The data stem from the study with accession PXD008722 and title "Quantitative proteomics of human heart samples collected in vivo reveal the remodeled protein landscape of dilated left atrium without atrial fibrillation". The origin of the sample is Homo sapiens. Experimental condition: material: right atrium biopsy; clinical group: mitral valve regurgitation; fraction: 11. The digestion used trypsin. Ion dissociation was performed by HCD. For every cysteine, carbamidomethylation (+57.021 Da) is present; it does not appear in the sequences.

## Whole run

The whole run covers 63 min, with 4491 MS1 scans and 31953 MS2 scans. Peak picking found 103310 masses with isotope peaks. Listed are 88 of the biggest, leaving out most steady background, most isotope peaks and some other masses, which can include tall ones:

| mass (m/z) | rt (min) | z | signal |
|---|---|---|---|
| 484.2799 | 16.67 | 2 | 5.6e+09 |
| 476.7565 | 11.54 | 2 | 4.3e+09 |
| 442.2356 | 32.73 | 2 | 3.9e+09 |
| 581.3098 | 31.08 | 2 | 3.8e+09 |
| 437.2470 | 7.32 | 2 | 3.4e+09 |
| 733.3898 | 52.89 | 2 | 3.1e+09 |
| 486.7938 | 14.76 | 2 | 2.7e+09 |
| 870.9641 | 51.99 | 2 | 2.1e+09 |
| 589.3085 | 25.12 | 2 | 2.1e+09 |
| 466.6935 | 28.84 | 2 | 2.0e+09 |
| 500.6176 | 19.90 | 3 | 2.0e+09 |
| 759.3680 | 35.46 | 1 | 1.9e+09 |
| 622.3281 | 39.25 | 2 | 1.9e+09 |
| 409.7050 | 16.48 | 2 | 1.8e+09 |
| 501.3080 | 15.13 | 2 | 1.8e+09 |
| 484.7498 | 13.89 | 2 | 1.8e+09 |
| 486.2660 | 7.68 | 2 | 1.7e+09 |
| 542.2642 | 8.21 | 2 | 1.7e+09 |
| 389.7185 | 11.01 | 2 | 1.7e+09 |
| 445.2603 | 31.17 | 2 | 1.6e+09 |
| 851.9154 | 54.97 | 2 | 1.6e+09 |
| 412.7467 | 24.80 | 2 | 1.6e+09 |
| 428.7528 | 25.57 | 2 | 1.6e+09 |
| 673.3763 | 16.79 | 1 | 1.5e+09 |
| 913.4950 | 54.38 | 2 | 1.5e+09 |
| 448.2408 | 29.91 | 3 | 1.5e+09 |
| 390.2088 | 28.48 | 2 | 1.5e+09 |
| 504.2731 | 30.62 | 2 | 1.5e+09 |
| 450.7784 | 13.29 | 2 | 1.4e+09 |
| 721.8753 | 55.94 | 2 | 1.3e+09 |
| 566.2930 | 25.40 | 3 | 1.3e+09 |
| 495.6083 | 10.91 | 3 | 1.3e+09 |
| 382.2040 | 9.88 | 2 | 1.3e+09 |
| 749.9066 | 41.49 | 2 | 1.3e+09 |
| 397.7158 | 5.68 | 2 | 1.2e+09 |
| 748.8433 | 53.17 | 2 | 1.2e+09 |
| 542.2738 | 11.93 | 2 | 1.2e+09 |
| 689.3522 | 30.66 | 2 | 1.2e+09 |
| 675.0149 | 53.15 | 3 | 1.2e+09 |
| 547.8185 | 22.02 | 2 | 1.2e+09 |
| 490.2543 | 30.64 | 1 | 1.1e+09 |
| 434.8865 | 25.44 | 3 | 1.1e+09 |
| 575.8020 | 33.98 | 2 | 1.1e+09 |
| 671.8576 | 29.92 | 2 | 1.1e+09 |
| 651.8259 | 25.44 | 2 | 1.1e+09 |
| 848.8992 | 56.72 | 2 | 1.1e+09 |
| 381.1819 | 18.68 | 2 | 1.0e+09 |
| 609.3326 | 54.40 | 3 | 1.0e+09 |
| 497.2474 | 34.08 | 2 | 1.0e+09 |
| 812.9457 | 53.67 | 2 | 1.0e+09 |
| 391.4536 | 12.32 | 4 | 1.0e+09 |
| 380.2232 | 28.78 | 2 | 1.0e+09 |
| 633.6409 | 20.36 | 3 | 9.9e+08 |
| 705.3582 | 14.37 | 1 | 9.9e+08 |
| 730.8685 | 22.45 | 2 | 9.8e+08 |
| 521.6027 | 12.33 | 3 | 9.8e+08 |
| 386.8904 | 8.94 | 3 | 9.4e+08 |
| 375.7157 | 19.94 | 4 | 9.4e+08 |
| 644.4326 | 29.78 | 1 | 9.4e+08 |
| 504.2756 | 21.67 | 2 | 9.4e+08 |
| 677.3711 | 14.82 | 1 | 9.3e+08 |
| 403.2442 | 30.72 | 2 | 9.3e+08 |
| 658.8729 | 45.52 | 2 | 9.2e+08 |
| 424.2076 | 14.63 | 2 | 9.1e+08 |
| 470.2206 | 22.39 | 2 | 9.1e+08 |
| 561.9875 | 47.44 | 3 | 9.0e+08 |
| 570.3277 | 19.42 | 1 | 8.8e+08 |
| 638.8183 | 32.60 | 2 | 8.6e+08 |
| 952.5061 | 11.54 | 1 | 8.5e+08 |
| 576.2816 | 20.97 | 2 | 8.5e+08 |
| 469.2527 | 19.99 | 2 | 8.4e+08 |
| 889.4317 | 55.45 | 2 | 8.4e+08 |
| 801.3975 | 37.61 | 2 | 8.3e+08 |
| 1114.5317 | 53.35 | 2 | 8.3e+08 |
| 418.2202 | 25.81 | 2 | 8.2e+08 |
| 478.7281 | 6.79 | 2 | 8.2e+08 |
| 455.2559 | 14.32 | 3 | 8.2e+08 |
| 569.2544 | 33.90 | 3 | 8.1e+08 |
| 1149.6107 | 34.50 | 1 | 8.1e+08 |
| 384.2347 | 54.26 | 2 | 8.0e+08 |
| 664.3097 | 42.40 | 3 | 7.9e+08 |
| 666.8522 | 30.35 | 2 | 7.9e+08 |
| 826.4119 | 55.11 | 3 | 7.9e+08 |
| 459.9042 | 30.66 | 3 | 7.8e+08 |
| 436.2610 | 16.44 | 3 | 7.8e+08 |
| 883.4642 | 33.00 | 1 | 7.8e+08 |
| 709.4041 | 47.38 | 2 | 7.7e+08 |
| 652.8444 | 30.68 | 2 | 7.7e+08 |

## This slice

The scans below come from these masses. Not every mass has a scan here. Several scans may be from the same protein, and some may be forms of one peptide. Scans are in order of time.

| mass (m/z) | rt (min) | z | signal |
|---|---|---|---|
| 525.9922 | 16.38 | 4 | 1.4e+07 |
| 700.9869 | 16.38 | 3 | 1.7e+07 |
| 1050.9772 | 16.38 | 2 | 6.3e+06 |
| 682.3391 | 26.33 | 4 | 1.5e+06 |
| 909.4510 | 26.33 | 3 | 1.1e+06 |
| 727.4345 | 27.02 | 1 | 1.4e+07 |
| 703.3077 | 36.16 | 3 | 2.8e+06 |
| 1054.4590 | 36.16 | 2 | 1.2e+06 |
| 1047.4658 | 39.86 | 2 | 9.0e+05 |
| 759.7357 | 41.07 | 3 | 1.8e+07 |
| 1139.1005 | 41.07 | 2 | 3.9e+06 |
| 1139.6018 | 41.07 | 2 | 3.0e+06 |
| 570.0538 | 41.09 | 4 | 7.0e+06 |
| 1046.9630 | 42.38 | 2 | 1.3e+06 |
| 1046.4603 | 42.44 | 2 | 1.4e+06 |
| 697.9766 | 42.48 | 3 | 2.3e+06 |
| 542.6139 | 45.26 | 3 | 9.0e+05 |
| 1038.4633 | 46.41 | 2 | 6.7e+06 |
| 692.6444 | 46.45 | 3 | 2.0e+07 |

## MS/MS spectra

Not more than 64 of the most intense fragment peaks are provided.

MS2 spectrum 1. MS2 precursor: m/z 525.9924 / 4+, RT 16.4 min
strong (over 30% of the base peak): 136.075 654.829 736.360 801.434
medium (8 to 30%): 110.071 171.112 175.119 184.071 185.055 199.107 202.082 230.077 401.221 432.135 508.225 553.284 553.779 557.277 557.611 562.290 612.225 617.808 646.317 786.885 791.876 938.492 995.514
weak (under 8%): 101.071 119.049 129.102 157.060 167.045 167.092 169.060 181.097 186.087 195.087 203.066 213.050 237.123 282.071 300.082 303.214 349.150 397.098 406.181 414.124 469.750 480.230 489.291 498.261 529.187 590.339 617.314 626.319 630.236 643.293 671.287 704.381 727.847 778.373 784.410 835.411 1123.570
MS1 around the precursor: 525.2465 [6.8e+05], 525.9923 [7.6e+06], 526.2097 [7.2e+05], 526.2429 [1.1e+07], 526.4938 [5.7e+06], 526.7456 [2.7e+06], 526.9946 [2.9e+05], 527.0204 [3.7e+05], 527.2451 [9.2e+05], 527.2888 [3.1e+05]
Identified fragments: 175.119 = y1, 303.214 = y2, 489.291 = y3, 590.339 = y4, 704.381 = y5, 801.434 = y6, 401.221 = y6^2, 938.492 = y7, 469.750 = y7^2, 995.514 = y8, 498.261 = y8^2, 1123.570 = y9, 562.290 = y9^2, 626.319 = y10^2, 654.829 = y11^2, 736.360 = y12^2, 786.885 = y13^2, 835.411 = y14^2, 557.277 = y14^3, 230.077 = b2, 432.135 = b4, 529.187 = b5, 630.236 = b6, 784.410 = y6-NH3, 553.284 = y9-H2O^2, 553.779 = y9-NH3^2, 617.314 = y10-H2O^2, 617.808 = y10-NH3^2, 646.317 = y11-NH3^2, 727.847 = y12-NH3^2, 778.373 = y13-NH3^2, 213.050 = b2-NH3, 300.082 = b3-NH3, 414.124 = b4-H2O, 612.225 = b6-H2O, 202.082 = a2, 167.092 = int(GH-CO), 171.112 = int(PT-CO), 181.097 = int(PT-H2O), 185.055 = int(DS-H2O), 186.087 = int(GQ), 195.087 = int(GH), 199.107 = int(PT), 203.066 = int(DS), 349.150 = int(YGQ), 406.181 = int(GHPN), 101.071 = Imm-Q, 110.071 = Imm-H, 136.075 = Imm-Y, 557.611 = y14^3 isotope
Hits:
1) NDSDPTYGQQGHPNTWKR (confidence 99%)
Protein: Lipoma-preferred partner (LPP, Q93052)

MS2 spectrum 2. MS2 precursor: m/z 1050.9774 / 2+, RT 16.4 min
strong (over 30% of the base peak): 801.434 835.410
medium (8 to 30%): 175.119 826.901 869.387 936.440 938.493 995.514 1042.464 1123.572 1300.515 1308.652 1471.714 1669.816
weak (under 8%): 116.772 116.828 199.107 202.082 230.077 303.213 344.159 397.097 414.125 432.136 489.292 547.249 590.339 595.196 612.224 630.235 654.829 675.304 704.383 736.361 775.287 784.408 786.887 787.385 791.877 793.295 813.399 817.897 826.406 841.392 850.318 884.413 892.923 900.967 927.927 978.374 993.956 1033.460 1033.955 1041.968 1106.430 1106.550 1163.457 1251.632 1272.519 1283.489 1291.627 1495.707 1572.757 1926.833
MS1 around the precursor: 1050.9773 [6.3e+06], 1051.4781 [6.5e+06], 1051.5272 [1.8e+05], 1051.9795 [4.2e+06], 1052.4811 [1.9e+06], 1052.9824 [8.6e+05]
The same neutral mass as scan 1, at another charge and at about the same time. The peaks in common include that scan's y6, y7, y8, y9, y11^2, y12^2, y13^2 and y14^2.
Identified fragments: 175.119 = y1, 303.213 = y2, 489.292 = y3, 590.339 = y4, 704.383 = y5, 801.434 = y6, 938.493 = y7, 995.514 = y8, 1123.572 = y9, 1251.632 = y10, 1308.652 = y11, 654.829 = y11^2, 1471.714 = y12, 736.361 = y12^2, 1572.757 = y13, 786.887 = y13^2, 1669.816 = y14, 835.410 = y14^2, 892.923 = y15^2, 936.440 = y16^2, 993.956 = y17^2, 230.077 = b2, 432.136 = b4, 630.235 = b6, 793.295 = b7, 850.318 = b8, 978.374 = b9, 1106.430 = b10, 1163.457 = b11, 1300.515 = b12, 1926.833 = b17, 784.408 = y6-NH3, 1106.550 = y9-NH3, 1291.627 = y11-NH3, 826.406 = y14-H2O^2, 826.901 = y14-NH3^2, 884.413 = y15-NH3^2, 927.927 = y16-NH3^2, 414.125 = b4-H2O, 612.224 = b6-H2O, 775.287 = b7-H2O, 1283.489 = b12-NH3, 202.082 = a2, 1272.519 = a12, 1041.968 = precursor-H2O^2, 1042.464 = precursor-NH3^2, 199.107 = int(PT), 547.249 = int(PTYGQ), 675.304 = int(PTYGQQ), 787.385 = y13^2 isotope
Hits:
1) NDSDPTYGQQGHPNTWKR (confidence 99%)
Protein: Lipoma-preferred partner (LPP, Q93052)

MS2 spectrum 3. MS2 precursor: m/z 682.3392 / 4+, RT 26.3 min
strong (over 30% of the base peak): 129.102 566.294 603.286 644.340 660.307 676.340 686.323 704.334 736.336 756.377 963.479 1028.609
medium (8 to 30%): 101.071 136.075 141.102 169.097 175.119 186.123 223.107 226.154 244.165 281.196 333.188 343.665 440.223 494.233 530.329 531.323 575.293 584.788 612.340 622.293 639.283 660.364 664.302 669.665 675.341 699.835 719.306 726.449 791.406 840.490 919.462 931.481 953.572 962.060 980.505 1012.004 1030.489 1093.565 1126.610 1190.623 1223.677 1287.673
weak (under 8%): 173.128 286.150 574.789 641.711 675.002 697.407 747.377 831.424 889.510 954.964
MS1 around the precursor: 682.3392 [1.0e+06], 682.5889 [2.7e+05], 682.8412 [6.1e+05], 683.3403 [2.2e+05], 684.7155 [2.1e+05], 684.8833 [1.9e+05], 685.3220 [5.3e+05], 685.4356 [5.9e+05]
Identified fragments: 530.329 = y5, 726.449 = y7, 889.510 = y8, 1093.565 = y10, 1190.623 = y11, 1287.673 = y12, 644.340 = y12^2, 963.479 = y19^2, 1012.004 = y20^2, 675.002 = y20^3, 286.150 = b2, 440.223 = b4, 603.286 = b5, 704.334 = b6, 129.102 = y1-H2O, 1223.677 = y12-CH4SO, 612.340 = y12-CH4SO^2, 931.481 = y19-CH4SO^2, 954.964 = y19-NH3^2, 686.323 = b6-H2O, 343.665 = b6-H2O^2, 575.293 = a5, 676.340 = a6, 226.154 = int(PK), 494.233 = int(PPGAGN), 101.071 = Imm-Q, 136.075 = Imm-Y, 675.341 = y20^3 isotope
Hits:
1) REPGYTPPGAGNQNPPGM[Oxidation]YPVTGPKK (confidence 85%)
Protein: Lipoma-preferred partner (LPP, Q93052)

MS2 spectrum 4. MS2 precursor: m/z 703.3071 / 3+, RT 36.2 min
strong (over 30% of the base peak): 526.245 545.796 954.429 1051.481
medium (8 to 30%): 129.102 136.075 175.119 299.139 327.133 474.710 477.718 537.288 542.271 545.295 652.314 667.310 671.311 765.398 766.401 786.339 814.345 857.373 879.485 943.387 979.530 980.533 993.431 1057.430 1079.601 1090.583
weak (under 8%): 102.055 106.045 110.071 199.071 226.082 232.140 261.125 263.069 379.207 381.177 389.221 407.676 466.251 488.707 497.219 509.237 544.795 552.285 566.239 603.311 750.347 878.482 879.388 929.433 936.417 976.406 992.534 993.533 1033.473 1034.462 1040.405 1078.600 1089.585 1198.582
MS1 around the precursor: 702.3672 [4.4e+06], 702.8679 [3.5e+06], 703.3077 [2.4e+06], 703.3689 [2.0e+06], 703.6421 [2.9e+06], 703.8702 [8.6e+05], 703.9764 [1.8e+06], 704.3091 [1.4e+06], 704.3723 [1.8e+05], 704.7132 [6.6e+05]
Identified fragments: 175.119 = y1, 232.140 = y2, 379.207 = y3, 542.271 = y4, 671.311 = y5, 786.339 = y6, 857.373 = y7, 954.429 = y8, 477.718 = y8^2, 1051.481 = y9, 526.245 = y9^2, 389.221 = b3, 552.285 = b4, 667.310 = b5, 814.345 = b6, 407.676 = b6^2, 943.387 = b7, 1057.430 = b8, 936.417 = y8-H2O, 1033.473 = y9-H2O, 1034.462 = y9-NH3, 603.311 = b5-CH4SO, 750.347 = b6-CH4SO, 879.388 = b7-CH4SO, 993.431 = b8-CH4SO, 1040.405 = b8-NH3, 261.125 = int(M[Oxidation]L), 263.069 = int(DM[Oxidation]), 381.177 = int(PPAD), 102.055 = Imm-E, 136.075 = Imm-Y
Hits:
1) KM[Oxidation]LYDM[Oxidation]ENPPADEYFGR (confidence 99%)
Protein: Lipoma-preferred partner (LPP, Q93052)
Likely interfering peptide: YYVTIIDAPGHR (2+), giving 327.133 = b2, 466.251 = y4, 537.288 = y5, 652.314 = y6, 765.398 = y7, 878.482 = y8, 979.530 = y9, 1078.600 = y10

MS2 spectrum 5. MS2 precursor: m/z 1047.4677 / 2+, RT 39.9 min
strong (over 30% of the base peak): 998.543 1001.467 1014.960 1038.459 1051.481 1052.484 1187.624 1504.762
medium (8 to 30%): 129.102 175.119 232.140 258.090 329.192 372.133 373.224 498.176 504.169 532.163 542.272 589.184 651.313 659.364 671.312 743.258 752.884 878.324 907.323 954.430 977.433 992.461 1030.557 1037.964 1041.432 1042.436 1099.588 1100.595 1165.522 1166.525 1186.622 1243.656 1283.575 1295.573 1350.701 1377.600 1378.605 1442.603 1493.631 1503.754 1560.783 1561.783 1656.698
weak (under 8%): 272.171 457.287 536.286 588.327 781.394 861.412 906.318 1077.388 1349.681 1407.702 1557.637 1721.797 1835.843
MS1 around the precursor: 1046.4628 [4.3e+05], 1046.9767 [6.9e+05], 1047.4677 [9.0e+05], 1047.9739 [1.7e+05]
Identified fragments: 175.119 = y1, 232.140 = y2, 542.272 = y4, 671.312 = y5, 954.430 = y8, 1051.481 = y9, 1165.522 = y10, 373.224 = b3, 536.286 = b4, 651.313 = b5, 1041.432 = b8, 1377.600 = y12-CH4SO, 977.433 = b8-CH4SO, 1042.436 = b8 isotope, 1052.484 = y9 isotope, 1166.525 = y10 isotope, 1378.605 = y12-CH4SO isotope
Hits:
1) KMLYDM[Oxidation]ENPPADEYFGR with an M+2 precursor (confidence 99%)
Protein: Lipoma-preferred partner (LPP, Q93052)

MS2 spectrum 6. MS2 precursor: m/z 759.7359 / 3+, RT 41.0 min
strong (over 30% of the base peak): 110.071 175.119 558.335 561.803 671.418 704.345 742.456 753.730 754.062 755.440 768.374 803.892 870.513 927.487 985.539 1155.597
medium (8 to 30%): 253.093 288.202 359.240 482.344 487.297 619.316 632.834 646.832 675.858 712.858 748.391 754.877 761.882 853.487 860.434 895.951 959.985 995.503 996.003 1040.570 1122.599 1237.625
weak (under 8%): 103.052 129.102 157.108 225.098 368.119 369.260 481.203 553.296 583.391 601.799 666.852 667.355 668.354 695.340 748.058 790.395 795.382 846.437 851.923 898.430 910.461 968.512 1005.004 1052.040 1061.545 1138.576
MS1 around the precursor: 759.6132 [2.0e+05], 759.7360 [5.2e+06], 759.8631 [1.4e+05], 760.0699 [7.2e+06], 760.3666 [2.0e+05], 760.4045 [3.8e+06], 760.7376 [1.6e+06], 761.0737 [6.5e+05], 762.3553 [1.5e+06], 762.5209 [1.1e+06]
Identified fragments: 175.119 = y1, 288.202 = y2, 359.240 = y3, 487.297 = y4, 558.335 = y5, 671.418 = y6, 742.456 = y7, 870.513 = y8, 985.539 = y9, 1122.599 = y10, 561.803 = y10^2, 1237.625 = y11, 619.316 = y11^2, 675.858 = y12^2, 761.882 = y14^2, 898.430 = y17^2, 369.260 = b3, 482.344 = b4, 583.391 = b5, 755.440 = b7, 927.487 = b9, 1040.570 = b10, 1155.597 = b11, 646.832 = b12^2, 704.345 = b13^2, 768.374 = b14^2, 803.892 = b15^2, 860.434 = b16^2, 895.951 = b17^2, 959.985 = b18^2, 995.503 = b19^2, 1052.040 = b20^2, 157.108 = y1-H2O, 853.487 = y8-NH3, 968.512 = y9-NH3, 666.852 = y12-H2O^2, 910.461 = b9-NH3, 1138.576 = b11-NH3, 695.340 = b13-H2O^2, 795.382 = b15-NH3^2, 851.923 = b16-NH3^2, 753.730 = precursor-H2O^3, 754.062 = precursor-NH3^3, 225.098 = int(DH-CO), 253.093 = int(DH), 368.119 = int(DHD), 481.203 = int(DIDH), 110.071 = Imm-H, 667.355 = y12-H2O^2 isotope, 996.003 = b19^2 isotope
Hits:
1) RIVITGDGDIDHDQALAQAIR (confidence 99%)
Protein: Band 4.1-like protein 2 (EPB41L2, O43491)

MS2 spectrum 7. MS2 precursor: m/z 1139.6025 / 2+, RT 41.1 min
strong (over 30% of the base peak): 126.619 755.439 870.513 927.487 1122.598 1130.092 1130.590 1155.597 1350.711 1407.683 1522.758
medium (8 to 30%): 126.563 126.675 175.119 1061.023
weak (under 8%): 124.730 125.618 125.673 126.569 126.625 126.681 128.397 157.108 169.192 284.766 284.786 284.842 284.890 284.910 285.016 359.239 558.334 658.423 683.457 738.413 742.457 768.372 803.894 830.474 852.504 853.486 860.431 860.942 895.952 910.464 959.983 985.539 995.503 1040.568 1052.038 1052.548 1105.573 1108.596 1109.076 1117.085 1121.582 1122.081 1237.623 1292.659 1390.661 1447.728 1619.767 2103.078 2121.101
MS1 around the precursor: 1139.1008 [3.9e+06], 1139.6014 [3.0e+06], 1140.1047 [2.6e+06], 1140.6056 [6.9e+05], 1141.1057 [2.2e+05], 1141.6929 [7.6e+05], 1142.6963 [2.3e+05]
Identified fragments: 175.119 = y1, 359.239 = y3, 558.334 = y5, 742.457 = y7, 870.513 = y8, 985.539 = y9, 1122.598 = y10, 1237.623 = y11, 1350.711 = y12, 1522.758 = y14, 2121.101 = y20, 755.439 = b7, 927.487 = b9, 1040.568 = b10, 1155.597 = b11, 1292.659 = b12, 1407.683 = b13, 768.372 = b14^2, 803.894 = b15^2, 860.431 = b16^2, 895.952 = b17^2, 959.983 = b18^2, 995.503 = b19^2, 2103.078 = b20, 1052.038 = b20^2, 157.108 = y1-H2O, 853.486 = y8-NH3, 1105.573 = y10-NH3, 1447.728 = y13-H2O, 1619.767 = y15-H2O, 738.413 = b7-NH3, 910.464 = b9-NH3, 1390.661 = b13-NH3, 1130.092 = precursor-H2O^2, 1130.590 = precursor-NH3^2, 1052.548 = b20^2 isotope
Hits:
1) RIVITGDGDIDHDQALAQAIR with an M+1 precursor (confidence 99%)
Protein: Band 4.1-like protein 2 (EPB41L2, O43491)

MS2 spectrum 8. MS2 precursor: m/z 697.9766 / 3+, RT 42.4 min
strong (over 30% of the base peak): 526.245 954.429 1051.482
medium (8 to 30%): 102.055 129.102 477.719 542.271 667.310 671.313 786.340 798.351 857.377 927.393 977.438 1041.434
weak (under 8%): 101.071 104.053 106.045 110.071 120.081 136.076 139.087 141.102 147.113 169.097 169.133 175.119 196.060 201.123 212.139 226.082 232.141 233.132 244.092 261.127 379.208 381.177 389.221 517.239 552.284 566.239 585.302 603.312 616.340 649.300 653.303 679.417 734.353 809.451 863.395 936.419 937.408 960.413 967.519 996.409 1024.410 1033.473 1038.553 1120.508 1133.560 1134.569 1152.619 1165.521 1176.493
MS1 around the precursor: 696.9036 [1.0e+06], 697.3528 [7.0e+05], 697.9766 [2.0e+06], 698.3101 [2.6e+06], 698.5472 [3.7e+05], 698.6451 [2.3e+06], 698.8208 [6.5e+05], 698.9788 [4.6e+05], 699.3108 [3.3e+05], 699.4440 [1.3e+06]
Compared with scan 4, this peptide measures about 15.99 Da lighter. Recurring here: that scan's y4, y5, y6, y7, y8, y8^2, y9 and y9^2. Moved by the same mass: that scan's b6 to 798.351, b7 to 927.393, b8 to 1041.434.
Identified fragments: 175.119 = y1, 232.141 = y2, 379.208 = y3, 542.271 = y4, 671.313 = y5, 786.340 = y6, 857.377 = y7, 954.429 = y8, 477.719 = y8^2, 1051.482 = y9, 526.245 = y9^2, 1165.521 = y10, 389.221 = b3, 552.284 = b4, 667.310 = b5, 798.351 = b6, 927.393 = b7, 1041.434 = b8, 653.303 = y5-H2O, 936.419 = y8-H2O, 937.408 = y8-NH3, 1033.473 = y9-H2O, 517.239 = y9-H2O^2, 212.139 = b2-CH4SO, 603.312 = b5-CH4SO, 649.300 = b5-H2O, 734.353 = b6-CH4SO, 863.395 = b7-CH4SO, 977.438 = b8-CH4SO, 1024.410 = b8-NH3, 141.102 = int(PA-CO), 169.097 = int(PA), 226.082 = int(EN-H2O), 233.132 = int(M[Oxidation]L-CO), 244.092 = int(EN), 261.127 = int(M[Oxidation]L), 381.177 = int(PPAD), 102.055 = Imm-E, 104.053 = Imm-M, 120.081 = Imm-F, 136.076 = Imm-Y
Hits:
1) KM[Oxidation]LYDMENPPADEYFGR (confidence 99%)
Protein: Lipoma-preferred partner (LPP, Q93052)

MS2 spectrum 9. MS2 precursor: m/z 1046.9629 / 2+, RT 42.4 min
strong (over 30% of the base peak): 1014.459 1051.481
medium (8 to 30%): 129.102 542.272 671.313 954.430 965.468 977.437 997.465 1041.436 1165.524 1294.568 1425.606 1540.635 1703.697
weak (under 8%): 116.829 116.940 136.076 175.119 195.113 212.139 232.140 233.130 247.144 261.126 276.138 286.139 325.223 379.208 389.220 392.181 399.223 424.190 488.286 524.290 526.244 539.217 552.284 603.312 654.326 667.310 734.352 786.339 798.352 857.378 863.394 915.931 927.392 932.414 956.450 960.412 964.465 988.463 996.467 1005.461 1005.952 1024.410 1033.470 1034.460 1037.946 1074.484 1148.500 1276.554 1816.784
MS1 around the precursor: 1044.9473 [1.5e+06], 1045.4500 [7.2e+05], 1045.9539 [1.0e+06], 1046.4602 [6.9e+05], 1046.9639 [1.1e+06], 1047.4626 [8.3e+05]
Identified fragments: 175.119 = y1, 232.140 = y2, 379.208 = y3, 542.272 = y4, 671.313 = y5, 786.339 = y6, 857.378 = y7, 954.430 = y8, 1051.481 = y9, 526.244 = y9^2, 1165.524 = y10, 1294.568 = y11, 1425.606 = y12, 1540.635 = y13, 1703.697 = y14, 1816.784 = y15, 276.138 = b2, 389.220 = b3, 552.284 = b4, 667.310 = b5, 798.352 = b6, 927.392 = b7, 1041.436 = b8, 1033.470 = y9-H2O, 1034.460 = y9-NH3, 1148.500 = y10-NH3, 1276.554 = y11-H2O, 212.139 = b2-CH4SO, 325.223 = b3-CH4SO, 488.286 = b4-CH4SO, 603.312 = b5-CH4SO, 734.352 = b6-CH4SO, 863.394 = b7-CH4SO, 977.437 = b8-CH4SO, 1024.410 = b8-NH3, 1074.484 = b9-CH4SO, 524.290 = a4, 1014.459 = precursor-CH4SO^2, 1037.946 = precursor-NH3^2, 195.113 = int(PP), 233.130 = int(M[Oxidation]L-CO), 261.126 = int(M[Oxidation]L), 392.181 = int(LYD), 424.190 = int(M[Oxidation]LY), 539.217 = int(M[Oxidation]LYD), 136.076 = Imm-Y
Hits:
1) KM[Oxidation]LYDMENPPADEYFGR with an M+1 precursor (confidence 99%)
Protein: Lipoma-preferred partner (LPP, Q93052)

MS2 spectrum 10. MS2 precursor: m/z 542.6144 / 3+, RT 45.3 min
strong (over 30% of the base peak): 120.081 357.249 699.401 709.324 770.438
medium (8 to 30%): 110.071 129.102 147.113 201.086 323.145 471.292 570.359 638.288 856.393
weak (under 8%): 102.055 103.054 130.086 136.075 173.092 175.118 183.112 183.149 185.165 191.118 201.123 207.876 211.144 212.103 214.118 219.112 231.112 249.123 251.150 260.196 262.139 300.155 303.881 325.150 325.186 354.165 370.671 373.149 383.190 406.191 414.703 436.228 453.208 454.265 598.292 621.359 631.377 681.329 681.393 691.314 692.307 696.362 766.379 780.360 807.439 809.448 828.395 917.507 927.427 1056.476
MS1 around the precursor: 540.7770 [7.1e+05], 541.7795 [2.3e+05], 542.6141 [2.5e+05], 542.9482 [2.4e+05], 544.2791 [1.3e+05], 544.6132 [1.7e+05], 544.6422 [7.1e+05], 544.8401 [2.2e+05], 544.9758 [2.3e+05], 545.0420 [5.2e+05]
Identified fragments: 147.113 = y1, 260.196 = y2, 357.249 = y3, 471.292 = y4, 570.359 = y5, 699.401 = y6, 770.438 = y7, 917.507 = y8, 323.145 = b3, 436.228 = b4, 638.288 = b6, 709.324 = b7, 856.393 = b8, 927.427 = b9, 1056.476 = b10, 129.102 = y1-H2O, 130.086 = y1-NH3, 454.265 = y4-NH3, 691.314 = b7-H2O, 681.329 = a7, 828.395 = a8, 173.092 = int(AQ[Deamidated]-CO), 183.112 = int(LS-H2O), 183.149 = int(PL-CO), 191.118 = int(AF-CO), 201.086 = int(AQ[Deamidated]), 201.123 = int(LS), 211.144 = int(PL), 212.103 = int(NP), 214.118 = int(VN), 219.112 = int(AF), 251.150 = int(HL), 300.155 = int(AQ[Deamidated]V), 325.186 = int(NPL), 453.208 = int(HLSD), 110.071 = Imm-H, 120.081 = Imm-F
Hits:
1) GQHLSDAFAQ[Deamidated]VNPLK (confidence 99%)
Protein: Glutathione S-transferase theta-1 (GSTT1, P30711)

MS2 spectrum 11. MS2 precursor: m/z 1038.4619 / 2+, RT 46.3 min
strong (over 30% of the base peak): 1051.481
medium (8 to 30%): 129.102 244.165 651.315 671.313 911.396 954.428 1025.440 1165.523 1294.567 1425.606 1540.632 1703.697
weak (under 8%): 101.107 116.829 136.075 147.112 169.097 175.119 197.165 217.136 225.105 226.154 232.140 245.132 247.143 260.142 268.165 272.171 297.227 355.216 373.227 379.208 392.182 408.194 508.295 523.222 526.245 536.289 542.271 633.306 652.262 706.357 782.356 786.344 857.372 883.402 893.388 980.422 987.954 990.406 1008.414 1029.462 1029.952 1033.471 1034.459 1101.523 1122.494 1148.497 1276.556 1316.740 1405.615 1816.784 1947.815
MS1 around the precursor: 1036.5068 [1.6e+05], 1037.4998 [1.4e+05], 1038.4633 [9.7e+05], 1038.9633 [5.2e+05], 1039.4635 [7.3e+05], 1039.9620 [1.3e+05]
Compared with scan 8, the neutral mass is about 16.00 Da lighter. Recurring here: scan 8's y4, y5, y6, y7, y8, y9, y9^2 and y10. Shifted by that mass: scan 8's b3 to 373.227, b4 to 536.289, b5 to 651.315, b6 to 782.356, b7 to 911.396.
Identified fragments: 175.119 = y1, 232.140 = y2, 379.208 = y3, 542.271 = y4, 671.313 = y5, 786.344 = y6, 857.372 = y7, 954.428 = y8, 1051.481 = y9, 526.245 = y9^2, 1165.523 = y10, 1294.567 = y11, 1425.606 = y12, 1540.632 = y13, 1703.697 = y14, 1816.784 = y15, 1947.815 = y16, 260.142 = b2, 373.227 = b3, 536.289 = b4, 651.315 = b5, 782.356 = b6, 911.396 = b7, 1025.440 = b8, 1122.494 = b9, 1405.615 = b12, 1033.471 = y9-H2O, 1034.459 = y9-NH3, 1148.497 = y10-NH3, 1276.556 = y11-H2O, 355.216 = b3-H2O, 633.306 = b5-H2O, 893.388 = b7-H2O, 1008.414 = b8-NH3, 101.107 = a1, 508.295 = a4, 883.402 = a7, 1029.462 = precursor-H2O^2, 1029.952 = precursor-NH3^2, 169.097 = int(PA), 217.136 = int(ML-CO), 245.132 = int(ML), 392.182 = int(LYD), 408.194 = int(MLY), 523.222 = int(MLYD), 136.075 = Imm-Y
Hits:
1) KMLYDMENPPADEYFGR (confidence 99%)
Protein: Lipoma-preferred partner (LPP, Q93052)

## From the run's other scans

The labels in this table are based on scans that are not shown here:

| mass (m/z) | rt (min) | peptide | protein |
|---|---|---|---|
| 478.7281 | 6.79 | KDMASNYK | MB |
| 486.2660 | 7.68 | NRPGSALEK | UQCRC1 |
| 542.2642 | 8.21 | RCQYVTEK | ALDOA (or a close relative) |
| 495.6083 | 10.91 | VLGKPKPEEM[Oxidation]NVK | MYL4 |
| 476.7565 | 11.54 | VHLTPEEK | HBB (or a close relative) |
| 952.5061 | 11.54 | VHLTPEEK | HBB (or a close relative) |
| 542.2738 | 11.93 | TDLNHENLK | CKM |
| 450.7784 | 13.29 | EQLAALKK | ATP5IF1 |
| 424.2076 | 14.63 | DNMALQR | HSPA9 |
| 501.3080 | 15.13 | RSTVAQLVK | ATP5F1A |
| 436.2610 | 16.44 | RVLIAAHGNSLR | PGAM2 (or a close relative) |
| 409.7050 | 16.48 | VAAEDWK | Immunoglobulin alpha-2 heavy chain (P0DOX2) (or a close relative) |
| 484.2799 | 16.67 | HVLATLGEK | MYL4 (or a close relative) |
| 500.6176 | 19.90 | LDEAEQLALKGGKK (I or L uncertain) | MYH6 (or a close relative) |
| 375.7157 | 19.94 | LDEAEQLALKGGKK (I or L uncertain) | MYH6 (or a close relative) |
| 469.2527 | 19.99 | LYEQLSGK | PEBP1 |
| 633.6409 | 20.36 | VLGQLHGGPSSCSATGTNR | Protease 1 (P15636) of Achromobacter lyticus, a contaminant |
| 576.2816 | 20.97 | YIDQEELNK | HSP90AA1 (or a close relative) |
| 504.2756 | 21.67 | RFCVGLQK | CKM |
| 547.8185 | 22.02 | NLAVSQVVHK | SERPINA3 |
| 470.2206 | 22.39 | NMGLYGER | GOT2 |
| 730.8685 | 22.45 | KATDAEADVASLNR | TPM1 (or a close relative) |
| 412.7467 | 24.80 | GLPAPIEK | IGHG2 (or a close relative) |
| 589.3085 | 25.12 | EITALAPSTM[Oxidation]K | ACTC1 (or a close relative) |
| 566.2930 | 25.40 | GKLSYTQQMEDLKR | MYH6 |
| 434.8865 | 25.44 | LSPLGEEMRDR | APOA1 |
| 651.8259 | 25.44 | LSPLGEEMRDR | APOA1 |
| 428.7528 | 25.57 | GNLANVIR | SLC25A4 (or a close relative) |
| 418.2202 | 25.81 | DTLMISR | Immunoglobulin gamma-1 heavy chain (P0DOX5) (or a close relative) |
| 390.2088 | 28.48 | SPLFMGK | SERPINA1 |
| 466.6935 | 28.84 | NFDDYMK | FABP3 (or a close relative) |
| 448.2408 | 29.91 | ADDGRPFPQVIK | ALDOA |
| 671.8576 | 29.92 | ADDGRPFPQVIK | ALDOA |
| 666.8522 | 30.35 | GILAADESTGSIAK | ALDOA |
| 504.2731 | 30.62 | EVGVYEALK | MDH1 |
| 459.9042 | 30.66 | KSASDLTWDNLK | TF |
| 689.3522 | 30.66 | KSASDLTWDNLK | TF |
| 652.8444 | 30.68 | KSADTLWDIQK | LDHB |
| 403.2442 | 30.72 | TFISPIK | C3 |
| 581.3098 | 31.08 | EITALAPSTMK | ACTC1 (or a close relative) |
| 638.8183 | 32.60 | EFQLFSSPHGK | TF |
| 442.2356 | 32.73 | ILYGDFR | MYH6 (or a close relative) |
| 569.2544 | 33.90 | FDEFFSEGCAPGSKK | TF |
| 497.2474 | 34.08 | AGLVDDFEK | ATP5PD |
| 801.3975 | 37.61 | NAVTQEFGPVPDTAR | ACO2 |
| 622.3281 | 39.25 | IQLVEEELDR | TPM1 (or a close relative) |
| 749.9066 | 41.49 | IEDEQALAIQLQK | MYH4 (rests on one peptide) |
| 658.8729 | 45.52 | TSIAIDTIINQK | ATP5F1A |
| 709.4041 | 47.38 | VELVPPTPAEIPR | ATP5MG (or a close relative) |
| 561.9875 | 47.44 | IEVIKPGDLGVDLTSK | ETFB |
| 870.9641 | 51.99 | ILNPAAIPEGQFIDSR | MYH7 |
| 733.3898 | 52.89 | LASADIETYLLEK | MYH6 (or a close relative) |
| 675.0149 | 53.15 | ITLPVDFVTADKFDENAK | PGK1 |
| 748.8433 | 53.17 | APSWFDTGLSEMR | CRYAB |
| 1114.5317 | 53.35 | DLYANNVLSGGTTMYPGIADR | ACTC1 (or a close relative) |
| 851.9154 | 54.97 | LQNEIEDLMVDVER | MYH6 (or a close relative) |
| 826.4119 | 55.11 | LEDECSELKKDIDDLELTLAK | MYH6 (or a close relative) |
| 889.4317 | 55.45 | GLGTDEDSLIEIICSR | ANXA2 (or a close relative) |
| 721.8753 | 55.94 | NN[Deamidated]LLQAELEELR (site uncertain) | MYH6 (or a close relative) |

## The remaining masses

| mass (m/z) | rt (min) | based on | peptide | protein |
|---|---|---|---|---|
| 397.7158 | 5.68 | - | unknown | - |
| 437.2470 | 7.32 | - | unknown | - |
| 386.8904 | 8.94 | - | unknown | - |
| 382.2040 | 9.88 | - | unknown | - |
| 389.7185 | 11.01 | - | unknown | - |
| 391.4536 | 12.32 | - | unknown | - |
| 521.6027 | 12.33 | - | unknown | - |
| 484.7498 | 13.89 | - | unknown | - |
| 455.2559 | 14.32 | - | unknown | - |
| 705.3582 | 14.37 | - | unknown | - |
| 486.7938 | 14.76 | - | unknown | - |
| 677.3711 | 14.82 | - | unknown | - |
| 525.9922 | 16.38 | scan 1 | NDSDPTYGQQGHPNTWKR | LPP |
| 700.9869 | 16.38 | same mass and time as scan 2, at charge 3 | NDSDPTYGQQGHPNTWKR | LPP |
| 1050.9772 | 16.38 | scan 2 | NDSDPTYGQQGHPNTWKR | LPP |
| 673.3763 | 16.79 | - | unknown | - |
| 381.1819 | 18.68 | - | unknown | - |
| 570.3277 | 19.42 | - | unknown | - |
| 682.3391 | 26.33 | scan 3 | REPGYTPPGAGNQNPPGM[Oxidation]YPVTGPKK | LPP |
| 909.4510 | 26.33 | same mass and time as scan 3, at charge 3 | REPGYTPPGAGNQNPPGM[Oxidation]YPVTGPKK | LPP |
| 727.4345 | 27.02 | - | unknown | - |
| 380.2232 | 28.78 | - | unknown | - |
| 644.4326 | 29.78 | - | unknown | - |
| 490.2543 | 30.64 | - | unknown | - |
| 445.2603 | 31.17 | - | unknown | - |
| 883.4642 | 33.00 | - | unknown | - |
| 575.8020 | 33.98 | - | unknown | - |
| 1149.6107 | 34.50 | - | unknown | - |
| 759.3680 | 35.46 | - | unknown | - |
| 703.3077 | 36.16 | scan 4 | KM[Oxidation]LYDM[Oxidation]ENPPADEYFGR | LPP |
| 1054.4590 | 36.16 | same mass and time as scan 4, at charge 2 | KM[Oxidation]LYDM[Oxidation]ENPPADEYFGR | LPP |
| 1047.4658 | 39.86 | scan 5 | KMLYDM[Oxidation]ENPPADEYFGR with an M+2 precursor | LPP |
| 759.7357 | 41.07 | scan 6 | RIVITGDGDIDHDQALAQAIR | EPB41L2 |
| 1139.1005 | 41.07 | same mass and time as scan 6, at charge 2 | RIVITGDGDIDHDQALAQAIR | EPB41L2 |
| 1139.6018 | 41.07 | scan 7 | RIVITGDGDIDHDQALAQAIR with an M+1 precursor | EPB41L2 |
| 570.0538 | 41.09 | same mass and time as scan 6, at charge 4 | RIVITGDGDIDHDQALAQAIR | EPB41L2 |
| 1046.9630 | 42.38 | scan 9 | KM[Oxidation]LYDMENPPADEYFGR with an M+1 precursor | LPP |
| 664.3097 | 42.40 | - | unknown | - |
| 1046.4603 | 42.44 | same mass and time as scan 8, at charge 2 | KM[Oxidation]LYDMENPPADEYFGR | LPP |
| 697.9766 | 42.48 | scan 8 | KM[Oxidation]LYDMENPPADEYFGR | LPP |
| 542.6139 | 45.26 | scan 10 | GQHLSDAFAQ[Deamidated]VNPLK | GSTT1 |
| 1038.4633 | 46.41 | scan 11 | KMLYDMENPPADEYFGR | LPP |
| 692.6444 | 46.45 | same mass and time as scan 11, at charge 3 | KMLYDMENPPADEYFGR | LPP |
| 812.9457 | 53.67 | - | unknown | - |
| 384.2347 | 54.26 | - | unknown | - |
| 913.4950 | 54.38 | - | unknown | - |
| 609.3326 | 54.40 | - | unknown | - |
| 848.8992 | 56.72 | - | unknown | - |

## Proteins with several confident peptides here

- Scans 1, 2, 3, 4, 5, 8, 9 and 11: 3 peptides of Lipoma-preferred partner (LPP, Q93052). These scans cover residues 311-353 and 399-415 of its 612 residues.